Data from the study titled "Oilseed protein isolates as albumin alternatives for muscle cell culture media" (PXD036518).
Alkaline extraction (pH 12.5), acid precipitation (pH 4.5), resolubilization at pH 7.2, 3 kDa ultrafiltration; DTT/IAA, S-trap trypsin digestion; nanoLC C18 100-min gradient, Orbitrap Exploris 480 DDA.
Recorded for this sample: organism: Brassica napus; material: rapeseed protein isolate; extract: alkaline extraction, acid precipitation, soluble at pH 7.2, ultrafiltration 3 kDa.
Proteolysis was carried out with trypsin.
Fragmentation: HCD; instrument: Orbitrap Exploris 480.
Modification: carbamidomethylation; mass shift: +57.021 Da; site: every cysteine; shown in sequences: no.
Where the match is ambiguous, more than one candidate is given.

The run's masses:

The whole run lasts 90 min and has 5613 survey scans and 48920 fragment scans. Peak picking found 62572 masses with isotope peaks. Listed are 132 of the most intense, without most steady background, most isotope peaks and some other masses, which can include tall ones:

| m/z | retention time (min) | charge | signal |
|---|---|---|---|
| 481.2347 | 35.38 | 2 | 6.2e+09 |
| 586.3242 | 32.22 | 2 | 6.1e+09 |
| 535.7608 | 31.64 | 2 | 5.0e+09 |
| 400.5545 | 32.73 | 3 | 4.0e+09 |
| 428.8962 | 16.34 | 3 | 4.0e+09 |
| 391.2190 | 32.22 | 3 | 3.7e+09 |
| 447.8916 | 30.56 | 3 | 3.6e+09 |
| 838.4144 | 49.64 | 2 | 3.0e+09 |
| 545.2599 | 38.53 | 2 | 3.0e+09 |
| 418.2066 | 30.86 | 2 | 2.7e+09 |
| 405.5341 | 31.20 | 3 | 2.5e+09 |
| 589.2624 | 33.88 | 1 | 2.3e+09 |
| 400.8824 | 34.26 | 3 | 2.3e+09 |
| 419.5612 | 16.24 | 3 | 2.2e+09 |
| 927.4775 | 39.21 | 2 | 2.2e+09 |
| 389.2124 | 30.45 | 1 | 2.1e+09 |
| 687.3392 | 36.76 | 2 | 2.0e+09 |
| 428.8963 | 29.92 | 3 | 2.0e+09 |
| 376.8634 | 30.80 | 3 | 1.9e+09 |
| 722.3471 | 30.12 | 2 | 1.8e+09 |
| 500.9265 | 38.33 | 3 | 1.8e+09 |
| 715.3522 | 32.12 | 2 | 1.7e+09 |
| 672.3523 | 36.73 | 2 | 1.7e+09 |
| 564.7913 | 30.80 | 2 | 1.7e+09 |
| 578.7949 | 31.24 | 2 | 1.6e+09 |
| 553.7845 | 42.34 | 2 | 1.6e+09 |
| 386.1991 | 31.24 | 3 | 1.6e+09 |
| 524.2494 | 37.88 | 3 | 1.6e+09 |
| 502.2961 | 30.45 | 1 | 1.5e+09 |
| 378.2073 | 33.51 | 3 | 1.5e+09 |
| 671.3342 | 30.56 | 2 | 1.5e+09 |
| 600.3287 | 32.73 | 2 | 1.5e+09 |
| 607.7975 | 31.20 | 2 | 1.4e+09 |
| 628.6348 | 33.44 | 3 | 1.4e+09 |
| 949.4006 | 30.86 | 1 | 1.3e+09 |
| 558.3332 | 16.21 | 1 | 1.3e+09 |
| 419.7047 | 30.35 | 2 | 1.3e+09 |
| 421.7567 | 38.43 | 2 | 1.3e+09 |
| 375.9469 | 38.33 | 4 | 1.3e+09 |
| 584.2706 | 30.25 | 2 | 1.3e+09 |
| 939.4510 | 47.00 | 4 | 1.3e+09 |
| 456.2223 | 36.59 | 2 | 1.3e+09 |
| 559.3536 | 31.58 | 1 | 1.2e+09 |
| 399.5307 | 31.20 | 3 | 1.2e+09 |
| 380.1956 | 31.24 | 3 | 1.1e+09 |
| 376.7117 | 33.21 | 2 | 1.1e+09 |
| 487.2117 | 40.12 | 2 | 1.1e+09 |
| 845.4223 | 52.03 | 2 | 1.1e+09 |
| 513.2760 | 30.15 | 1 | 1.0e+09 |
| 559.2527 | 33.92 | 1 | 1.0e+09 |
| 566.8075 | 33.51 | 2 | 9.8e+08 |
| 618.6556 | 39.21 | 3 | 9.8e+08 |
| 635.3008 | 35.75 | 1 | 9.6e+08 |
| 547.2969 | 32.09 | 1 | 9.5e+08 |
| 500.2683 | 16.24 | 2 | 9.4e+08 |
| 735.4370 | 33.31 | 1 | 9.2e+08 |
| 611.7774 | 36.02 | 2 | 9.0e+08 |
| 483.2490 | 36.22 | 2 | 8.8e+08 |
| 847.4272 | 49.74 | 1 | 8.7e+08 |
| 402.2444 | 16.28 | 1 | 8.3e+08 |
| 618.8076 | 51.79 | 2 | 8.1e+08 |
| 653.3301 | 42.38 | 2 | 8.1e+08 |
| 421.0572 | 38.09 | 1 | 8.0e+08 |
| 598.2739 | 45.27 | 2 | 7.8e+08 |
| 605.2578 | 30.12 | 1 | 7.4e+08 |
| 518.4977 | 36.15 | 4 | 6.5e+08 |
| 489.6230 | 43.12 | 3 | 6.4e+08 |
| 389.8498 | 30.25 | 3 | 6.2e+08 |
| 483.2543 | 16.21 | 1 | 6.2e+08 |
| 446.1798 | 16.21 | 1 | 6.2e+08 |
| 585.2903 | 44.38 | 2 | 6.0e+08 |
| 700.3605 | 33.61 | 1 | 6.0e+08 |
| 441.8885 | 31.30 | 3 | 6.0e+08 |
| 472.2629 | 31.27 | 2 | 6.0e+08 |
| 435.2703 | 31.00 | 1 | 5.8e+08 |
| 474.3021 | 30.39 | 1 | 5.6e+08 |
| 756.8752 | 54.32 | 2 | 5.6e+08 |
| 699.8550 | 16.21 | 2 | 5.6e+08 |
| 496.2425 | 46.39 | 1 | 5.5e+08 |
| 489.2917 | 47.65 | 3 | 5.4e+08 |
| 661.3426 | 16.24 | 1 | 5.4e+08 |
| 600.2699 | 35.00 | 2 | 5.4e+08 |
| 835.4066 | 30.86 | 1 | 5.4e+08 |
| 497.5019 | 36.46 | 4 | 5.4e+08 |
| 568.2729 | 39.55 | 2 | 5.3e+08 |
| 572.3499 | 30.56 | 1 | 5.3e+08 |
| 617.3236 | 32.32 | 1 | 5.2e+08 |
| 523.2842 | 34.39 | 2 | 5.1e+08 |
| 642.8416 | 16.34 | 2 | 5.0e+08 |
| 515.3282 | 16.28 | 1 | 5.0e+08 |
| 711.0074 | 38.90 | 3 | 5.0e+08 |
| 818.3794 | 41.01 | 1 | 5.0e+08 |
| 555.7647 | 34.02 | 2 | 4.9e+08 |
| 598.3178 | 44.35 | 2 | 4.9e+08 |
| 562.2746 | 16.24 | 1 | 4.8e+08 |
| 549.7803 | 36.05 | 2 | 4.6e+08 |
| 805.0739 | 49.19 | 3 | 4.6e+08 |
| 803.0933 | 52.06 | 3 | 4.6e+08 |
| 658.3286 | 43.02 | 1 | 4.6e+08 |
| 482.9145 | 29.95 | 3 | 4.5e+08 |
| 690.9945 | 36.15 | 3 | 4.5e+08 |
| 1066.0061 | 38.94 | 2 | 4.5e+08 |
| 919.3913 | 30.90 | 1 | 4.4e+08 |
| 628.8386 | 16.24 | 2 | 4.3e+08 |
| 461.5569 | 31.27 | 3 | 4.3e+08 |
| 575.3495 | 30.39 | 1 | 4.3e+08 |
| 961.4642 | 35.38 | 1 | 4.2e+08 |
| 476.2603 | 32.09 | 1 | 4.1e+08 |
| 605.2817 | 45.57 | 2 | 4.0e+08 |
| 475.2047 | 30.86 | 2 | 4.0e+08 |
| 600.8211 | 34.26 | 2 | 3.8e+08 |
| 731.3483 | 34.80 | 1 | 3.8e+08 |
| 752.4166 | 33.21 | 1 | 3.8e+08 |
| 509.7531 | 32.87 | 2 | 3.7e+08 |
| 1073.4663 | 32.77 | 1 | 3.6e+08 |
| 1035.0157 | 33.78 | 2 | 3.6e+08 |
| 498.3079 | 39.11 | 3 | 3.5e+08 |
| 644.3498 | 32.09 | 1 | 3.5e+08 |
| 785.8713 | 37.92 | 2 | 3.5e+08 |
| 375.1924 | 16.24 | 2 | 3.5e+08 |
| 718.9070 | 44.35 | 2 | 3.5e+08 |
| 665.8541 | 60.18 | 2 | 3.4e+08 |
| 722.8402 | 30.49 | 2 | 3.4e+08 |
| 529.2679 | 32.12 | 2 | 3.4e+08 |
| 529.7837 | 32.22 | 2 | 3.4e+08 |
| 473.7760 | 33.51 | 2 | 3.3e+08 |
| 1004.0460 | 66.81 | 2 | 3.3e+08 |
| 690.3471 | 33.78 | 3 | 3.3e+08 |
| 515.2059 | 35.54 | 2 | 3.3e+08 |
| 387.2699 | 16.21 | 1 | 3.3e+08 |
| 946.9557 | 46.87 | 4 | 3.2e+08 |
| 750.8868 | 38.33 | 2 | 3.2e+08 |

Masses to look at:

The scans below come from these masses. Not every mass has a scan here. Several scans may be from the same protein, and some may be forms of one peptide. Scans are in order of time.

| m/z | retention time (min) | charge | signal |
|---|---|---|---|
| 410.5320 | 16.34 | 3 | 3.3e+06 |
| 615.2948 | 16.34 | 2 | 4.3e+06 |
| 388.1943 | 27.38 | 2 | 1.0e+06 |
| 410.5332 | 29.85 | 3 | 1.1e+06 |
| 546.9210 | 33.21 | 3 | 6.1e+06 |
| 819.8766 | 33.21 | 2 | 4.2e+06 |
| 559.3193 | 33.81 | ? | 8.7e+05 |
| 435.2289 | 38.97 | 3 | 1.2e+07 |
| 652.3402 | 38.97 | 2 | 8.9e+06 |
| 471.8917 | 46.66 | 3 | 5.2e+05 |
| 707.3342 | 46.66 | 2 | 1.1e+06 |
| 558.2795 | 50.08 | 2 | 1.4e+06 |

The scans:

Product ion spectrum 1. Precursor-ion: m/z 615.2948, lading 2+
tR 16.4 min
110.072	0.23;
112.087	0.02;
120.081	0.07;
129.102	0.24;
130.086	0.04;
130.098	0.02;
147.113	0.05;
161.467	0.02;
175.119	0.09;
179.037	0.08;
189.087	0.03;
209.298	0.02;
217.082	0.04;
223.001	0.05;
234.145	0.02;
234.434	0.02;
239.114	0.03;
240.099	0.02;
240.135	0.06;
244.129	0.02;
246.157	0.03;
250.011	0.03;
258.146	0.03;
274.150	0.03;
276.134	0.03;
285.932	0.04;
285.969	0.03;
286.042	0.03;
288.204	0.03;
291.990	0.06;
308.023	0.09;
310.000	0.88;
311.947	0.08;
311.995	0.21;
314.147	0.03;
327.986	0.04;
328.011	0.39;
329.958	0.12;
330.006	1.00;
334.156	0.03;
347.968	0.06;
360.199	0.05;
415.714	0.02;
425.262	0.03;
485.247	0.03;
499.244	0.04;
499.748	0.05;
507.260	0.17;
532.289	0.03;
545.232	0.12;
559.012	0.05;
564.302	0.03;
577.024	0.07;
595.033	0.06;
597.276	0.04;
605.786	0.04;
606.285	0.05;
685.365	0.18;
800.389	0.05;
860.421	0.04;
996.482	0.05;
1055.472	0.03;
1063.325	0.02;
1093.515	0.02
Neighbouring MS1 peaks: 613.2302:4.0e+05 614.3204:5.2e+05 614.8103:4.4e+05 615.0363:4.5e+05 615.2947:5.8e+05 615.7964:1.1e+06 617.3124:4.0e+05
Fragment matches:
175.119: y1
246.157: y2
360.199: y3
685.365: y6
800.389: y7
507.260: y9²⁺
217.082: b2
545.232: b5
1055.472: b10
996.482: y9-NH3
189.087: a2
112.087: Imm-R-NH3
Ranking:
1. SEGRDPVENAR | 99%

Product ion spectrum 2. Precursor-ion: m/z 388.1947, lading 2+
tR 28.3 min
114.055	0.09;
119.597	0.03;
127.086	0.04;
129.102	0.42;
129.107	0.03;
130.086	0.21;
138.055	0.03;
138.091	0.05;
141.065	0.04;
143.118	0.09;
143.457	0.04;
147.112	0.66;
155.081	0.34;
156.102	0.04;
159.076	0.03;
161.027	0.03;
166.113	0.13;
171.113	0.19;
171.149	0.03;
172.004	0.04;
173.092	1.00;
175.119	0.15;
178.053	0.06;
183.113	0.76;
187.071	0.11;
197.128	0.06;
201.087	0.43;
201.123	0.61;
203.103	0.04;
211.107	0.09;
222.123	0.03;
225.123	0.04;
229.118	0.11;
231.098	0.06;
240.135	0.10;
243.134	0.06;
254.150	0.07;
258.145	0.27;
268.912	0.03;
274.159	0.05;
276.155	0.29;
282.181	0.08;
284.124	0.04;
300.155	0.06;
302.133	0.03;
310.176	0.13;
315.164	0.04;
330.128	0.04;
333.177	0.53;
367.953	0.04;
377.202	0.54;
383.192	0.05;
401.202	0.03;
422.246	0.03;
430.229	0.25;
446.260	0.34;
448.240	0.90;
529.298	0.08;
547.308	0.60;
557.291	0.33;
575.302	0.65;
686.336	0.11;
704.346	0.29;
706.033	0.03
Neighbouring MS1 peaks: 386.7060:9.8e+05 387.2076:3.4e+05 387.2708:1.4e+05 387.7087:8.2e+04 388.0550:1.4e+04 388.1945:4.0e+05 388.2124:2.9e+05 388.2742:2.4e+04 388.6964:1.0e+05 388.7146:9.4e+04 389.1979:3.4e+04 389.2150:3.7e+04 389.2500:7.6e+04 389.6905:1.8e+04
Fragment matches:
147.112: y1
276.155: y2
333.177: y3
446.260: y4
575.302: y5
704.346: y6
201.087: b2
330.128: b3
129.102: y1-H2O
130.086: y1-NH3
258.145: y2-H2O
315.164: y3-H2O
557.291: y5-H2O
686.336: y6-H2O
173.092: a2
302.133: a3
143.118: internal LG-CO
159.076: internal GE-CO
171.113: internal LG
187.071: internal GE
225.123: internal EL-H2O
243.134: internal EL
300.155: internal ELG
Ranking:
1. AEELGEK | 95%

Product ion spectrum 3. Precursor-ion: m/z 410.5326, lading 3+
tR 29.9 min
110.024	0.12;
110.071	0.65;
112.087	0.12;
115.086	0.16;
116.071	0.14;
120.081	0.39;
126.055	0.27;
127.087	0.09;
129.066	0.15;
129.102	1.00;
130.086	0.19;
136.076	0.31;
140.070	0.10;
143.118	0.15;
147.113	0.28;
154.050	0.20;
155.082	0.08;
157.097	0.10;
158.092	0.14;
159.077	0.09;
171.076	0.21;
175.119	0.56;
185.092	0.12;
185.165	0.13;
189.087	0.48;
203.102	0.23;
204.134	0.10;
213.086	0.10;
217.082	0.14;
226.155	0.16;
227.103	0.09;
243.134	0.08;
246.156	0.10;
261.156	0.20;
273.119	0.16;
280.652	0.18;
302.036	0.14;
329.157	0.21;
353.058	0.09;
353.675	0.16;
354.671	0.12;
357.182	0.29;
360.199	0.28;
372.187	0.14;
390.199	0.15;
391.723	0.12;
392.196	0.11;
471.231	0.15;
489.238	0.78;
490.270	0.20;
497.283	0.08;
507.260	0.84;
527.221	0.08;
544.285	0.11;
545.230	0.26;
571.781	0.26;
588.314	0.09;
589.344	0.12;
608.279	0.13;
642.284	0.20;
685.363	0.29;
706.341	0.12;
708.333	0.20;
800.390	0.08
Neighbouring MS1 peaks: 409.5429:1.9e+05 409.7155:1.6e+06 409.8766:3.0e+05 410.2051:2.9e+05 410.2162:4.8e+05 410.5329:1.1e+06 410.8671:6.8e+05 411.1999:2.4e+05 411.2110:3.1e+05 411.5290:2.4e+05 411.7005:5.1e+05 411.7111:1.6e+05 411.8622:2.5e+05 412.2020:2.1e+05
The same neutral mass as scan 1, in a different charge state, but 13 min later. The peaks in common include scan 1's b2, b5, y1, y2, y3, y6, y7 and y9²⁺.
Fragment matches:
175.119: y1
246.156: y2
360.199: y3
489.238: y4
588.314: y5
685.363: y6
800.390: y7
507.260: y9²⁺
571.781: y10²⁺
217.082: b2
545.230: b5
273.119: b5²⁺
642.284: b6
158.092: y1-NH3
471.231: y4-H2O
527.221: b5-H2O
189.087: a2
329.157: internal GRD
112.087: Imm-R-NH3
Ranking:
1. SEGRDPVENAR | 99%

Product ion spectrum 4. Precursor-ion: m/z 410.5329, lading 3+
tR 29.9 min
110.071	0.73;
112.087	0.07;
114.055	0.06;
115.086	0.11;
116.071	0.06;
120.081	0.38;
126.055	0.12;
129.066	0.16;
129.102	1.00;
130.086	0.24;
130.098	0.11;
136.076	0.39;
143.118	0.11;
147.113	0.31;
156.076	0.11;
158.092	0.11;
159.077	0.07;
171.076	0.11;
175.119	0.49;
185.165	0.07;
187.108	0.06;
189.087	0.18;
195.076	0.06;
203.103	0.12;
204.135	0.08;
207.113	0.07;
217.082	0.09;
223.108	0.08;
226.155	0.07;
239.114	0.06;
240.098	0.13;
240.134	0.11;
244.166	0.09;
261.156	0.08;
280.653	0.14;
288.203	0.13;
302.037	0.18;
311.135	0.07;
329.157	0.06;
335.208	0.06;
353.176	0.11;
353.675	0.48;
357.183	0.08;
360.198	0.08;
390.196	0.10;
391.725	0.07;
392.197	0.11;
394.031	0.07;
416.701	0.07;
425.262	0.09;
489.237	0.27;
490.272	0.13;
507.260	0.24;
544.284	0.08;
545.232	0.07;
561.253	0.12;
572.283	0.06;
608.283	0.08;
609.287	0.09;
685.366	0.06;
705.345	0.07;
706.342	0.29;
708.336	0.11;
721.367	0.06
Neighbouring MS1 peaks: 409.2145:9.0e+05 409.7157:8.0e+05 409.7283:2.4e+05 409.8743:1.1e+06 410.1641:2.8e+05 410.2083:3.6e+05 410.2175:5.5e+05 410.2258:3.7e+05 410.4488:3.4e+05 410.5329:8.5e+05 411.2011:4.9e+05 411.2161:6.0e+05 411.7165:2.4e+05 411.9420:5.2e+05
The same precursor as scan 3 and at about the same time. The peaks in common include scan 3's b2, b5, y1, y3, y4, y6 and y9²⁺.
Fragment matches:
175.119: y1
360.198: y3
489.237: y4
685.366: y6
507.260: y9²⁺
217.082: b2
545.232: b5
158.092: y1-NH3
189.087: a2
112.087: Imm-R-NH3
Ranking:
1. SEGRDPVENAR | 98%

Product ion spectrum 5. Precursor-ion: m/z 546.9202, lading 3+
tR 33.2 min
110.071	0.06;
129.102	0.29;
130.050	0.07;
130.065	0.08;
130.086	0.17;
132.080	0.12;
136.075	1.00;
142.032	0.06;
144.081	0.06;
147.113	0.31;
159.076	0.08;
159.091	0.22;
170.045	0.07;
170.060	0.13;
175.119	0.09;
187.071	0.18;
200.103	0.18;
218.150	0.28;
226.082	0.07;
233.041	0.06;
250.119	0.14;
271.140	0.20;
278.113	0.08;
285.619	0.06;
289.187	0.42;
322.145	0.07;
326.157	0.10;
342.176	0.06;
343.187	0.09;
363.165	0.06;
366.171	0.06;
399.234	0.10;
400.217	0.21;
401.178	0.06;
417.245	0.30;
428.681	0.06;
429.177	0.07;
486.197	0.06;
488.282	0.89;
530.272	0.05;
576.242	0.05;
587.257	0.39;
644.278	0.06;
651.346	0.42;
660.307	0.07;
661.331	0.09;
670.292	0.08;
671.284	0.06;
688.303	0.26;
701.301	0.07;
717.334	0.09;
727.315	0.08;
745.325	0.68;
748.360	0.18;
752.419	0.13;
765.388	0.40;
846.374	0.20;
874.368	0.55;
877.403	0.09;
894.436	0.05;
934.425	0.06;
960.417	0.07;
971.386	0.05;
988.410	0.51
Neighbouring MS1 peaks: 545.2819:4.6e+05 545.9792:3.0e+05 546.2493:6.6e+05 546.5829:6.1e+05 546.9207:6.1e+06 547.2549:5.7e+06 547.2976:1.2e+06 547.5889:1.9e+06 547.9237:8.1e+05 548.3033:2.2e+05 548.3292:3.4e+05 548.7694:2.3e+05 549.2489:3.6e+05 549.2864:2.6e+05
Fragment matches:
147.113: y1
218.150: y2
289.187: y3
417.245: y4
488.282: y5
651.346: y6
765.388: y7
894.436: y8
343.187: b2
587.257: b4
688.303: b5
745.325: b6
874.368: b7
988.410: b8
576.242: b9²⁺
129.102: y1-H2O
130.086: y1-NH3
399.234: y4-H2O
400.217: y4-NH3
748.360: y7-NH3
877.403: y8-NH3
934.425: y9-NH3
326.157: b2-NH3
285.619: b4-NH3²⁺
670.292: b5-H2O
671.284: b5-NH3
727.315: b6-H2O
428.681: b7-H2O²⁺
429.177: b7-NH3²⁺
971.386: b8-NH3
486.197: b8-NH3²⁺
660.307: a5
717.334: a6
846.374: a7
960.417: a8
159.076: internal TG
187.071: internal GE
200.103: internal AQ
250.119: internal NY-CO
271.140: internal AQA
278.113: internal NY
342.176: internal AQAA
363.165: internal YAQ
401.178: internal RED
136.075: Imm-Y
159.091: Imm-W
Ranking:
1. WREDTGENYAQAAK | 99%

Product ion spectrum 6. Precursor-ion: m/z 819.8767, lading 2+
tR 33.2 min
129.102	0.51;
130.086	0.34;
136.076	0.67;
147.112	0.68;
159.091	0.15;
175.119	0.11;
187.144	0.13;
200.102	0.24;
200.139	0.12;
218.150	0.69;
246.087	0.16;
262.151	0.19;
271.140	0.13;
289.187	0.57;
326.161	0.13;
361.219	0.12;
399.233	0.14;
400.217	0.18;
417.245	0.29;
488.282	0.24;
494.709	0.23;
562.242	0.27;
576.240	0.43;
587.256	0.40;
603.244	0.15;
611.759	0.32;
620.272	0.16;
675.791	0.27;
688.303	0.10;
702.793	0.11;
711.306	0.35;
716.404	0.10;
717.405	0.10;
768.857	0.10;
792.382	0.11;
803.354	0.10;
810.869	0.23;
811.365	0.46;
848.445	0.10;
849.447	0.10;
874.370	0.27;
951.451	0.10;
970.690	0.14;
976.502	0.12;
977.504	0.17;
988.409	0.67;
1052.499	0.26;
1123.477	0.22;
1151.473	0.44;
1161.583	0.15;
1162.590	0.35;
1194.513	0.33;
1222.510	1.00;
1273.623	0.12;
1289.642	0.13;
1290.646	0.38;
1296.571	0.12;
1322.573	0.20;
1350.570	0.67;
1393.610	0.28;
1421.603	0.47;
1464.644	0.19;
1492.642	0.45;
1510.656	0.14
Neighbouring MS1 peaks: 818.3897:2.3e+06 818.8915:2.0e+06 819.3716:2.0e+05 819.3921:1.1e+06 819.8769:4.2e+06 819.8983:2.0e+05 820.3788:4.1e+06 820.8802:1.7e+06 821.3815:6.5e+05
Same neutral mass as scan 5, in a different charge state and at about the same time. The peaks in common include scan 5's b7, b8, b9²⁺, y1, y2, y3, y4 and y5.
Fragment matches:
147.112: y1
218.150: y2
289.187: y3
417.245: y4
488.282: y5
951.451: y9
1052.499: y10
1296.571: y12
587.256: b4
688.303: b5
874.370: b7
988.409: b8
494.709: b8²⁺
1151.473: b9
576.240: b9²⁺
1222.510: b10
611.759: b10²⁺
1350.570: b11
675.791: b11²⁺
1421.603: b12
711.306: b12²⁺
1492.642: b13
129.102: y1-H2O
130.086: y1-NH3
200.139: y2-H2O
399.233: y4-H2O
400.217: y4-NH3
326.161: b2-NH3
603.244: b10-NH3²⁺
702.793: b12-NH3²⁺
1123.477: a9
1194.513: a10
1322.573: a11
1393.610: a12
1464.644: a13
810.869: prec-H2O²⁺
811.365: prec-NH3²⁺
200.102: internal AQ
271.140: internal AQA
136.076: Imm-Y
159.091: Imm-W
Ranking:
1. WREDTGENYAQAAK | 99%

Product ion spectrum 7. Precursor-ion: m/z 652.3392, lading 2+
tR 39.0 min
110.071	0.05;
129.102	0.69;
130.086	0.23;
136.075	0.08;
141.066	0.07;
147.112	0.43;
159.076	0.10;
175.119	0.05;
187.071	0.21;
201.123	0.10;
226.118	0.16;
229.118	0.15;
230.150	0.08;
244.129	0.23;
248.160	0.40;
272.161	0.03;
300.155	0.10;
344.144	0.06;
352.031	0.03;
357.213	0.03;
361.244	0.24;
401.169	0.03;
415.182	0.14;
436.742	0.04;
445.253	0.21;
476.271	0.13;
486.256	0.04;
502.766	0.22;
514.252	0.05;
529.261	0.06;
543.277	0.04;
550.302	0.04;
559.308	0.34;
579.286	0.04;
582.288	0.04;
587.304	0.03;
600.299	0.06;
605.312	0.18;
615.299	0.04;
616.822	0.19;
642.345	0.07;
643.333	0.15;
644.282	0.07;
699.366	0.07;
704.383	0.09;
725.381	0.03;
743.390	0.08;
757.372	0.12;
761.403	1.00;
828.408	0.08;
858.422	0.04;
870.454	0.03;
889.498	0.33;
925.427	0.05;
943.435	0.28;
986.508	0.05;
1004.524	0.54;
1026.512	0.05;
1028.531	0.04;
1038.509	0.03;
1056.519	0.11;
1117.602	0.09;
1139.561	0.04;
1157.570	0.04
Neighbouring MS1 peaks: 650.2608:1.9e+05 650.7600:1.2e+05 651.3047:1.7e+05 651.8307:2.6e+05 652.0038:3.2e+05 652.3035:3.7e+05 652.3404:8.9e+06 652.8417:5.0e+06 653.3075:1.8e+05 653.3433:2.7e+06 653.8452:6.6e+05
Fragment matches:
147.112: y1
248.160: y2
361.244: y3
476.271: y4
605.312: y5
704.383: y6
761.403: y7
889.498: y8
445.253: y8²⁺
1004.524: y9
502.766: y9²⁺
1117.602: y10
559.308: y10²⁺
616.822: y11²⁺
187.071: b2
300.155: b3
415.182: b4
543.277: b5
600.299: b6
699.366: b7
828.408: b8
943.435: b9
1056.519: b10
1157.570: b11
579.286: b11²⁺
129.102: y1-H2O
130.086: y1-NH3
230.150: y2-H2O
587.304: y5-H2O
743.390: y7-H2O
436.742: y8-NH3²⁺
986.508: y9-H2O
550.302: y10-H2O²⁺
582.288: b6-H2O
925.427: b9-H2O
1038.509: b10-H2O
1139.561: b11-H2O
159.076: a2
272.161: a3
1028.531: a10
643.333: prec-H2O²⁺
201.123: internal DI-CO
229.118: internal DI
244.129: internal DK
344.144: internal DID
357.213: internal IDK
401.169: internal GVED
Ranking:
1. ADIDKGVEDLTK | 99%

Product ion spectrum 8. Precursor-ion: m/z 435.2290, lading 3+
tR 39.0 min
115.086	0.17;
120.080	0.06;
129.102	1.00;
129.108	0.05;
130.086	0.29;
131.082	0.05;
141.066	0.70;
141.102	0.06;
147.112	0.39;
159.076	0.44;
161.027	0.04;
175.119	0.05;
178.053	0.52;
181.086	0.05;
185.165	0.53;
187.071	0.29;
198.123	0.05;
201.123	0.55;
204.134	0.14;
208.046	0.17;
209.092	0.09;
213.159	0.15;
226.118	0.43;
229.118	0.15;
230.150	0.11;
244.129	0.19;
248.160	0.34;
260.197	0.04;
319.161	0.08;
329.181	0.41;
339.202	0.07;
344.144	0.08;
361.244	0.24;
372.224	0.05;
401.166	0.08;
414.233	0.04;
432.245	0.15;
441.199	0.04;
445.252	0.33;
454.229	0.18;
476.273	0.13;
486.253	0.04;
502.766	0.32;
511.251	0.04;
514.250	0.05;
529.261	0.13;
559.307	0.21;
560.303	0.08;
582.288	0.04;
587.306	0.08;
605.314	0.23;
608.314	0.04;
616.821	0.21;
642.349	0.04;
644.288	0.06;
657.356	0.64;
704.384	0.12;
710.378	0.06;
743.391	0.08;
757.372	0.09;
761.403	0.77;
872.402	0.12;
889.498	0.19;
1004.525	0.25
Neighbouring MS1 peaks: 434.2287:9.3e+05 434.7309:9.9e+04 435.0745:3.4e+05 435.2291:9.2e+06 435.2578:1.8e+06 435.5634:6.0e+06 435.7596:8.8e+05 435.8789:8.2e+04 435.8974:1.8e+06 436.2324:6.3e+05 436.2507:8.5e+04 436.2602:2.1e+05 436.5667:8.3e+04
The same neutral mass as scan 7, at another charge and at about the same time. Shared peaks include scan 7's y6, y7, y8, y8²⁺, y9, y9²⁺, y10²⁺ and y11²⁺.
Fragment matches:
147.112: y1
248.160: y2
361.244: y3
476.273: y4
605.314: y5
704.384: y6
761.403: y7
889.498: y8
445.252: y8²⁺
1004.525: y9
502.766: y9²⁺
559.307: y10²⁺
616.821: y11²⁺
187.071: b2
129.102: y1-H2O
130.086: y1-NH3
230.150: y2-H2O
587.306: y5-H2O
743.391: y7-H2O
608.314: y11-NH3²⁺
582.288: b6-H2O
159.076: a2
344.144: internal DID
401.166: internal GVED
414.233: internal IDKG
Ranking:
1. ADIDKGVEDLTK | 99%

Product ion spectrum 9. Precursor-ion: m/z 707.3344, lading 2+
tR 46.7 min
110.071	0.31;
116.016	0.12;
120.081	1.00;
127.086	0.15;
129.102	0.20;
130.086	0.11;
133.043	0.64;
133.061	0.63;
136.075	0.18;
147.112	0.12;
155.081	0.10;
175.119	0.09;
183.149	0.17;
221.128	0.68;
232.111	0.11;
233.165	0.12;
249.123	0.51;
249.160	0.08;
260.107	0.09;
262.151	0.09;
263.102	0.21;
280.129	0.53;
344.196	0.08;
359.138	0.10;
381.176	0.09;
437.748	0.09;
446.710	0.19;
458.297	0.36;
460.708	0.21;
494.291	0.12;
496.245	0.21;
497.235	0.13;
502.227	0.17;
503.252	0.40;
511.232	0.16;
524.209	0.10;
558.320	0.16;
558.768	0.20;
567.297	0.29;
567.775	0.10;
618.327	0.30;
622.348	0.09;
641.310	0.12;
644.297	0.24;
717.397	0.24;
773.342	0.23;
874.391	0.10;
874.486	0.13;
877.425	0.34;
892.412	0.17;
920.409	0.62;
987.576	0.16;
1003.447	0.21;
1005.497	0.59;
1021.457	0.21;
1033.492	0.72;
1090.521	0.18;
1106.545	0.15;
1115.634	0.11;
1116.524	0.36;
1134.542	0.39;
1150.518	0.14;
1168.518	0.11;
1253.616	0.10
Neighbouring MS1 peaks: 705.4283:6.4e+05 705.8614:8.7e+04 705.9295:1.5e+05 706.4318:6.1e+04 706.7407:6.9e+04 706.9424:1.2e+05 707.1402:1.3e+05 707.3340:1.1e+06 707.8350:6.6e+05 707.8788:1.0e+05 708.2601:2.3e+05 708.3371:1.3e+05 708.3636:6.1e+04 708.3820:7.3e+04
Fragment matches:
133.061: y1
280.129: y2
381.176: y3
644.297: b5
773.342: b6
920.409: b7
460.708: b7²⁺
1033.492: b8
1134.542: b9
567.775: b9²⁺
641.310: b10²⁺
263.102: y2-NH3
1116.524: b9-H2O
558.768: b9-H2O²⁺
892.412: a7
1005.497: a8
1106.545: a9
120.081: Imm-F
Ranking:
1. DRKEDEFITFN | 99%

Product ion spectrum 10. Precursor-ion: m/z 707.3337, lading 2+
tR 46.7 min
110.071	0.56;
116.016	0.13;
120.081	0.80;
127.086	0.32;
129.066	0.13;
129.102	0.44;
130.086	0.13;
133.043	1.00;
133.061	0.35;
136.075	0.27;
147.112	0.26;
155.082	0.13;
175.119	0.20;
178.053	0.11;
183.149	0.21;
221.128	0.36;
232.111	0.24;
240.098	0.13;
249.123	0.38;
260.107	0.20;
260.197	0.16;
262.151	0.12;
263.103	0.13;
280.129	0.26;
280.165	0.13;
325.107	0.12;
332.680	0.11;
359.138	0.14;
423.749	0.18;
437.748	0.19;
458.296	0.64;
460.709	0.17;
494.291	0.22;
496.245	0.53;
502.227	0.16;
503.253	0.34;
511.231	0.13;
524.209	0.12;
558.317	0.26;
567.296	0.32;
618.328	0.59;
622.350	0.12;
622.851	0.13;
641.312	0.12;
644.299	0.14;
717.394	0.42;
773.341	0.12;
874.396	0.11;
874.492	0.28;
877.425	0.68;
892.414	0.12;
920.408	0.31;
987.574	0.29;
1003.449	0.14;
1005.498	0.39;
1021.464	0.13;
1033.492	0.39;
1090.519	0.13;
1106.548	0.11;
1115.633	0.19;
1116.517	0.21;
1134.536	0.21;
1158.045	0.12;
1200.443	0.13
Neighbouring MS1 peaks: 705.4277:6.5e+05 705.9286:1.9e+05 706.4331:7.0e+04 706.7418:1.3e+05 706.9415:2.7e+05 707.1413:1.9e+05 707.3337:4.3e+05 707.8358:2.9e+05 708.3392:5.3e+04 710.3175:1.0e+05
The same precursor as scan 9 and at about the same time. Shared peaks include that scan's b6, b7, b7²⁺, b8, b9, b10²⁺, y1 and y2.
Fragment matches:
133.061: y1
280.129: y2
644.299: b5
773.341: b6
920.408: b7
460.709: b7²⁺
1033.492: b8
1134.536: b9
641.312: b10²⁺
263.103: y2-NH3
892.414: a7
1005.498: a8
1106.548: a9
120.081: Imm-F
Ranking:
1. DRKEDEFITFN | 99%

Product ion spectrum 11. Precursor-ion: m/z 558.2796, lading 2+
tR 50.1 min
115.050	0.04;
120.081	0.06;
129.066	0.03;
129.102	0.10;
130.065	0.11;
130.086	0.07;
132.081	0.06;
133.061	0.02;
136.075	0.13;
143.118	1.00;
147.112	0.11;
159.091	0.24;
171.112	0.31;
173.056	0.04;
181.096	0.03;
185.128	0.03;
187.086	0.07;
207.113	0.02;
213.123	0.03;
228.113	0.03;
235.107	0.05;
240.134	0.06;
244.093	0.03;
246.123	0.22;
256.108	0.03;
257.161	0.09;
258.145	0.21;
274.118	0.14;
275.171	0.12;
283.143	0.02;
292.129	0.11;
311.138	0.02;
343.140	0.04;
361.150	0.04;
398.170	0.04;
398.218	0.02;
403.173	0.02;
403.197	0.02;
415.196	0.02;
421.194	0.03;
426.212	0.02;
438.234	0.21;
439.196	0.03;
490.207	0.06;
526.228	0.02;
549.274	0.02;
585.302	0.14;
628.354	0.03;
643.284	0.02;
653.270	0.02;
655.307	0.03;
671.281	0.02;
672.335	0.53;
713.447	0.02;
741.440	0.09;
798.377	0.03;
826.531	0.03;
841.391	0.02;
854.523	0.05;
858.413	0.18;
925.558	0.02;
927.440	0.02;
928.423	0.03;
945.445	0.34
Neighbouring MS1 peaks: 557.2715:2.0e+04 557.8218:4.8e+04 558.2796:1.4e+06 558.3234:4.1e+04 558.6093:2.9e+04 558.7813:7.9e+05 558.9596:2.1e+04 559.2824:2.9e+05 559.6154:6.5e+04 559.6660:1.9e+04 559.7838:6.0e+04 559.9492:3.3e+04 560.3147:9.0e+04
Fragment matches:
147.112: y1
275.171: y2
438.234: y3
585.302: y4
672.335: y5
858.413: y6
945.445: y7
171.112: b2
258.145: b3
841.391: b7
129.102: y1-H2O
130.086: y1-NH3
257.161: y2-H2O
655.307: y5-NH3
421.194: y6-NH3²⁺
927.440: y7-H2O
928.423: y7-NH3
240.134: b3-H2O
426.212: b4-H2O
143.118: a2
549.274: prec-H2O²⁺
207.113: internal SF-CO
235.107: internal SF
246.123: internal SW-CO
256.108: internal SW-H2O
274.118: internal SW
283.143: internal FY-CO
292.129: internal YQ
311.138: internal FY
343.140: internal SWS-H2O
361.150: internal SWS
398.170: internal SFY
439.196: internal FYQ
526.228: internal SFYQ
120.081: Imm-F
136.075: Imm-Y
159.091: Imm-W
Ranking:
1. GLSWSFYQK | 99%

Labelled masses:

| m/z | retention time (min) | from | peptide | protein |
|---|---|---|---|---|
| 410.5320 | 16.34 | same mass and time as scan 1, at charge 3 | SEGRDPVENAR | a variant or close relative of Uncharacterized protein (A0ABQ8BBC9) |
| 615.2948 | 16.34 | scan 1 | SEGRDPVENAR | a variant or close relative of Uncharacterized protein (A0ABQ8BBC9) |
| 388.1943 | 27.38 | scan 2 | AEELGEK | Uncharacterized protein (A0ABQ8BBC9) |
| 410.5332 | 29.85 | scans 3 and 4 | SEGRDPVENAR | a variant or close relative of Uncharacterized protein (A0ABQ8BBC9) |
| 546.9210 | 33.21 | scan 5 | WREDTGENYAQAAK | Uncharacterized protein (A0ABQ8BBC9) |
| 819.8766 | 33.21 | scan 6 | WREDTGENYAQAAK | Uncharacterized protein (A0ABQ8BBC9) |
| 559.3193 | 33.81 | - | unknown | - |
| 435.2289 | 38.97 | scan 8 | ADIDKGVEDLTK | Uncharacterized protein (A0ABQ8BBC9) |
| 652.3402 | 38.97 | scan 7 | ADIDKGVEDLTK | Uncharacterized protein (A0ABQ8BBC9) |
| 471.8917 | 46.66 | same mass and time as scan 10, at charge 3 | DRKEDEFITFN | Uncharacterized protein (A0ABQ8BBC9) |
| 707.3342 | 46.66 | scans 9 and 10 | DRKEDEFITFN | Uncharacterized protein (A0ABQ8BBC9) |
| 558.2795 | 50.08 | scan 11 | GLSWSFYQK | Peroxidase (A0A816Z7S3) |

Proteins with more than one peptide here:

- Scans 1, 2, 3, 4, 5, 6, 7, 8, 9 and 10: 5 peptides of Uncharacterized protein (HID58_041265, A0ABQ8BBC9) or of its close relatives.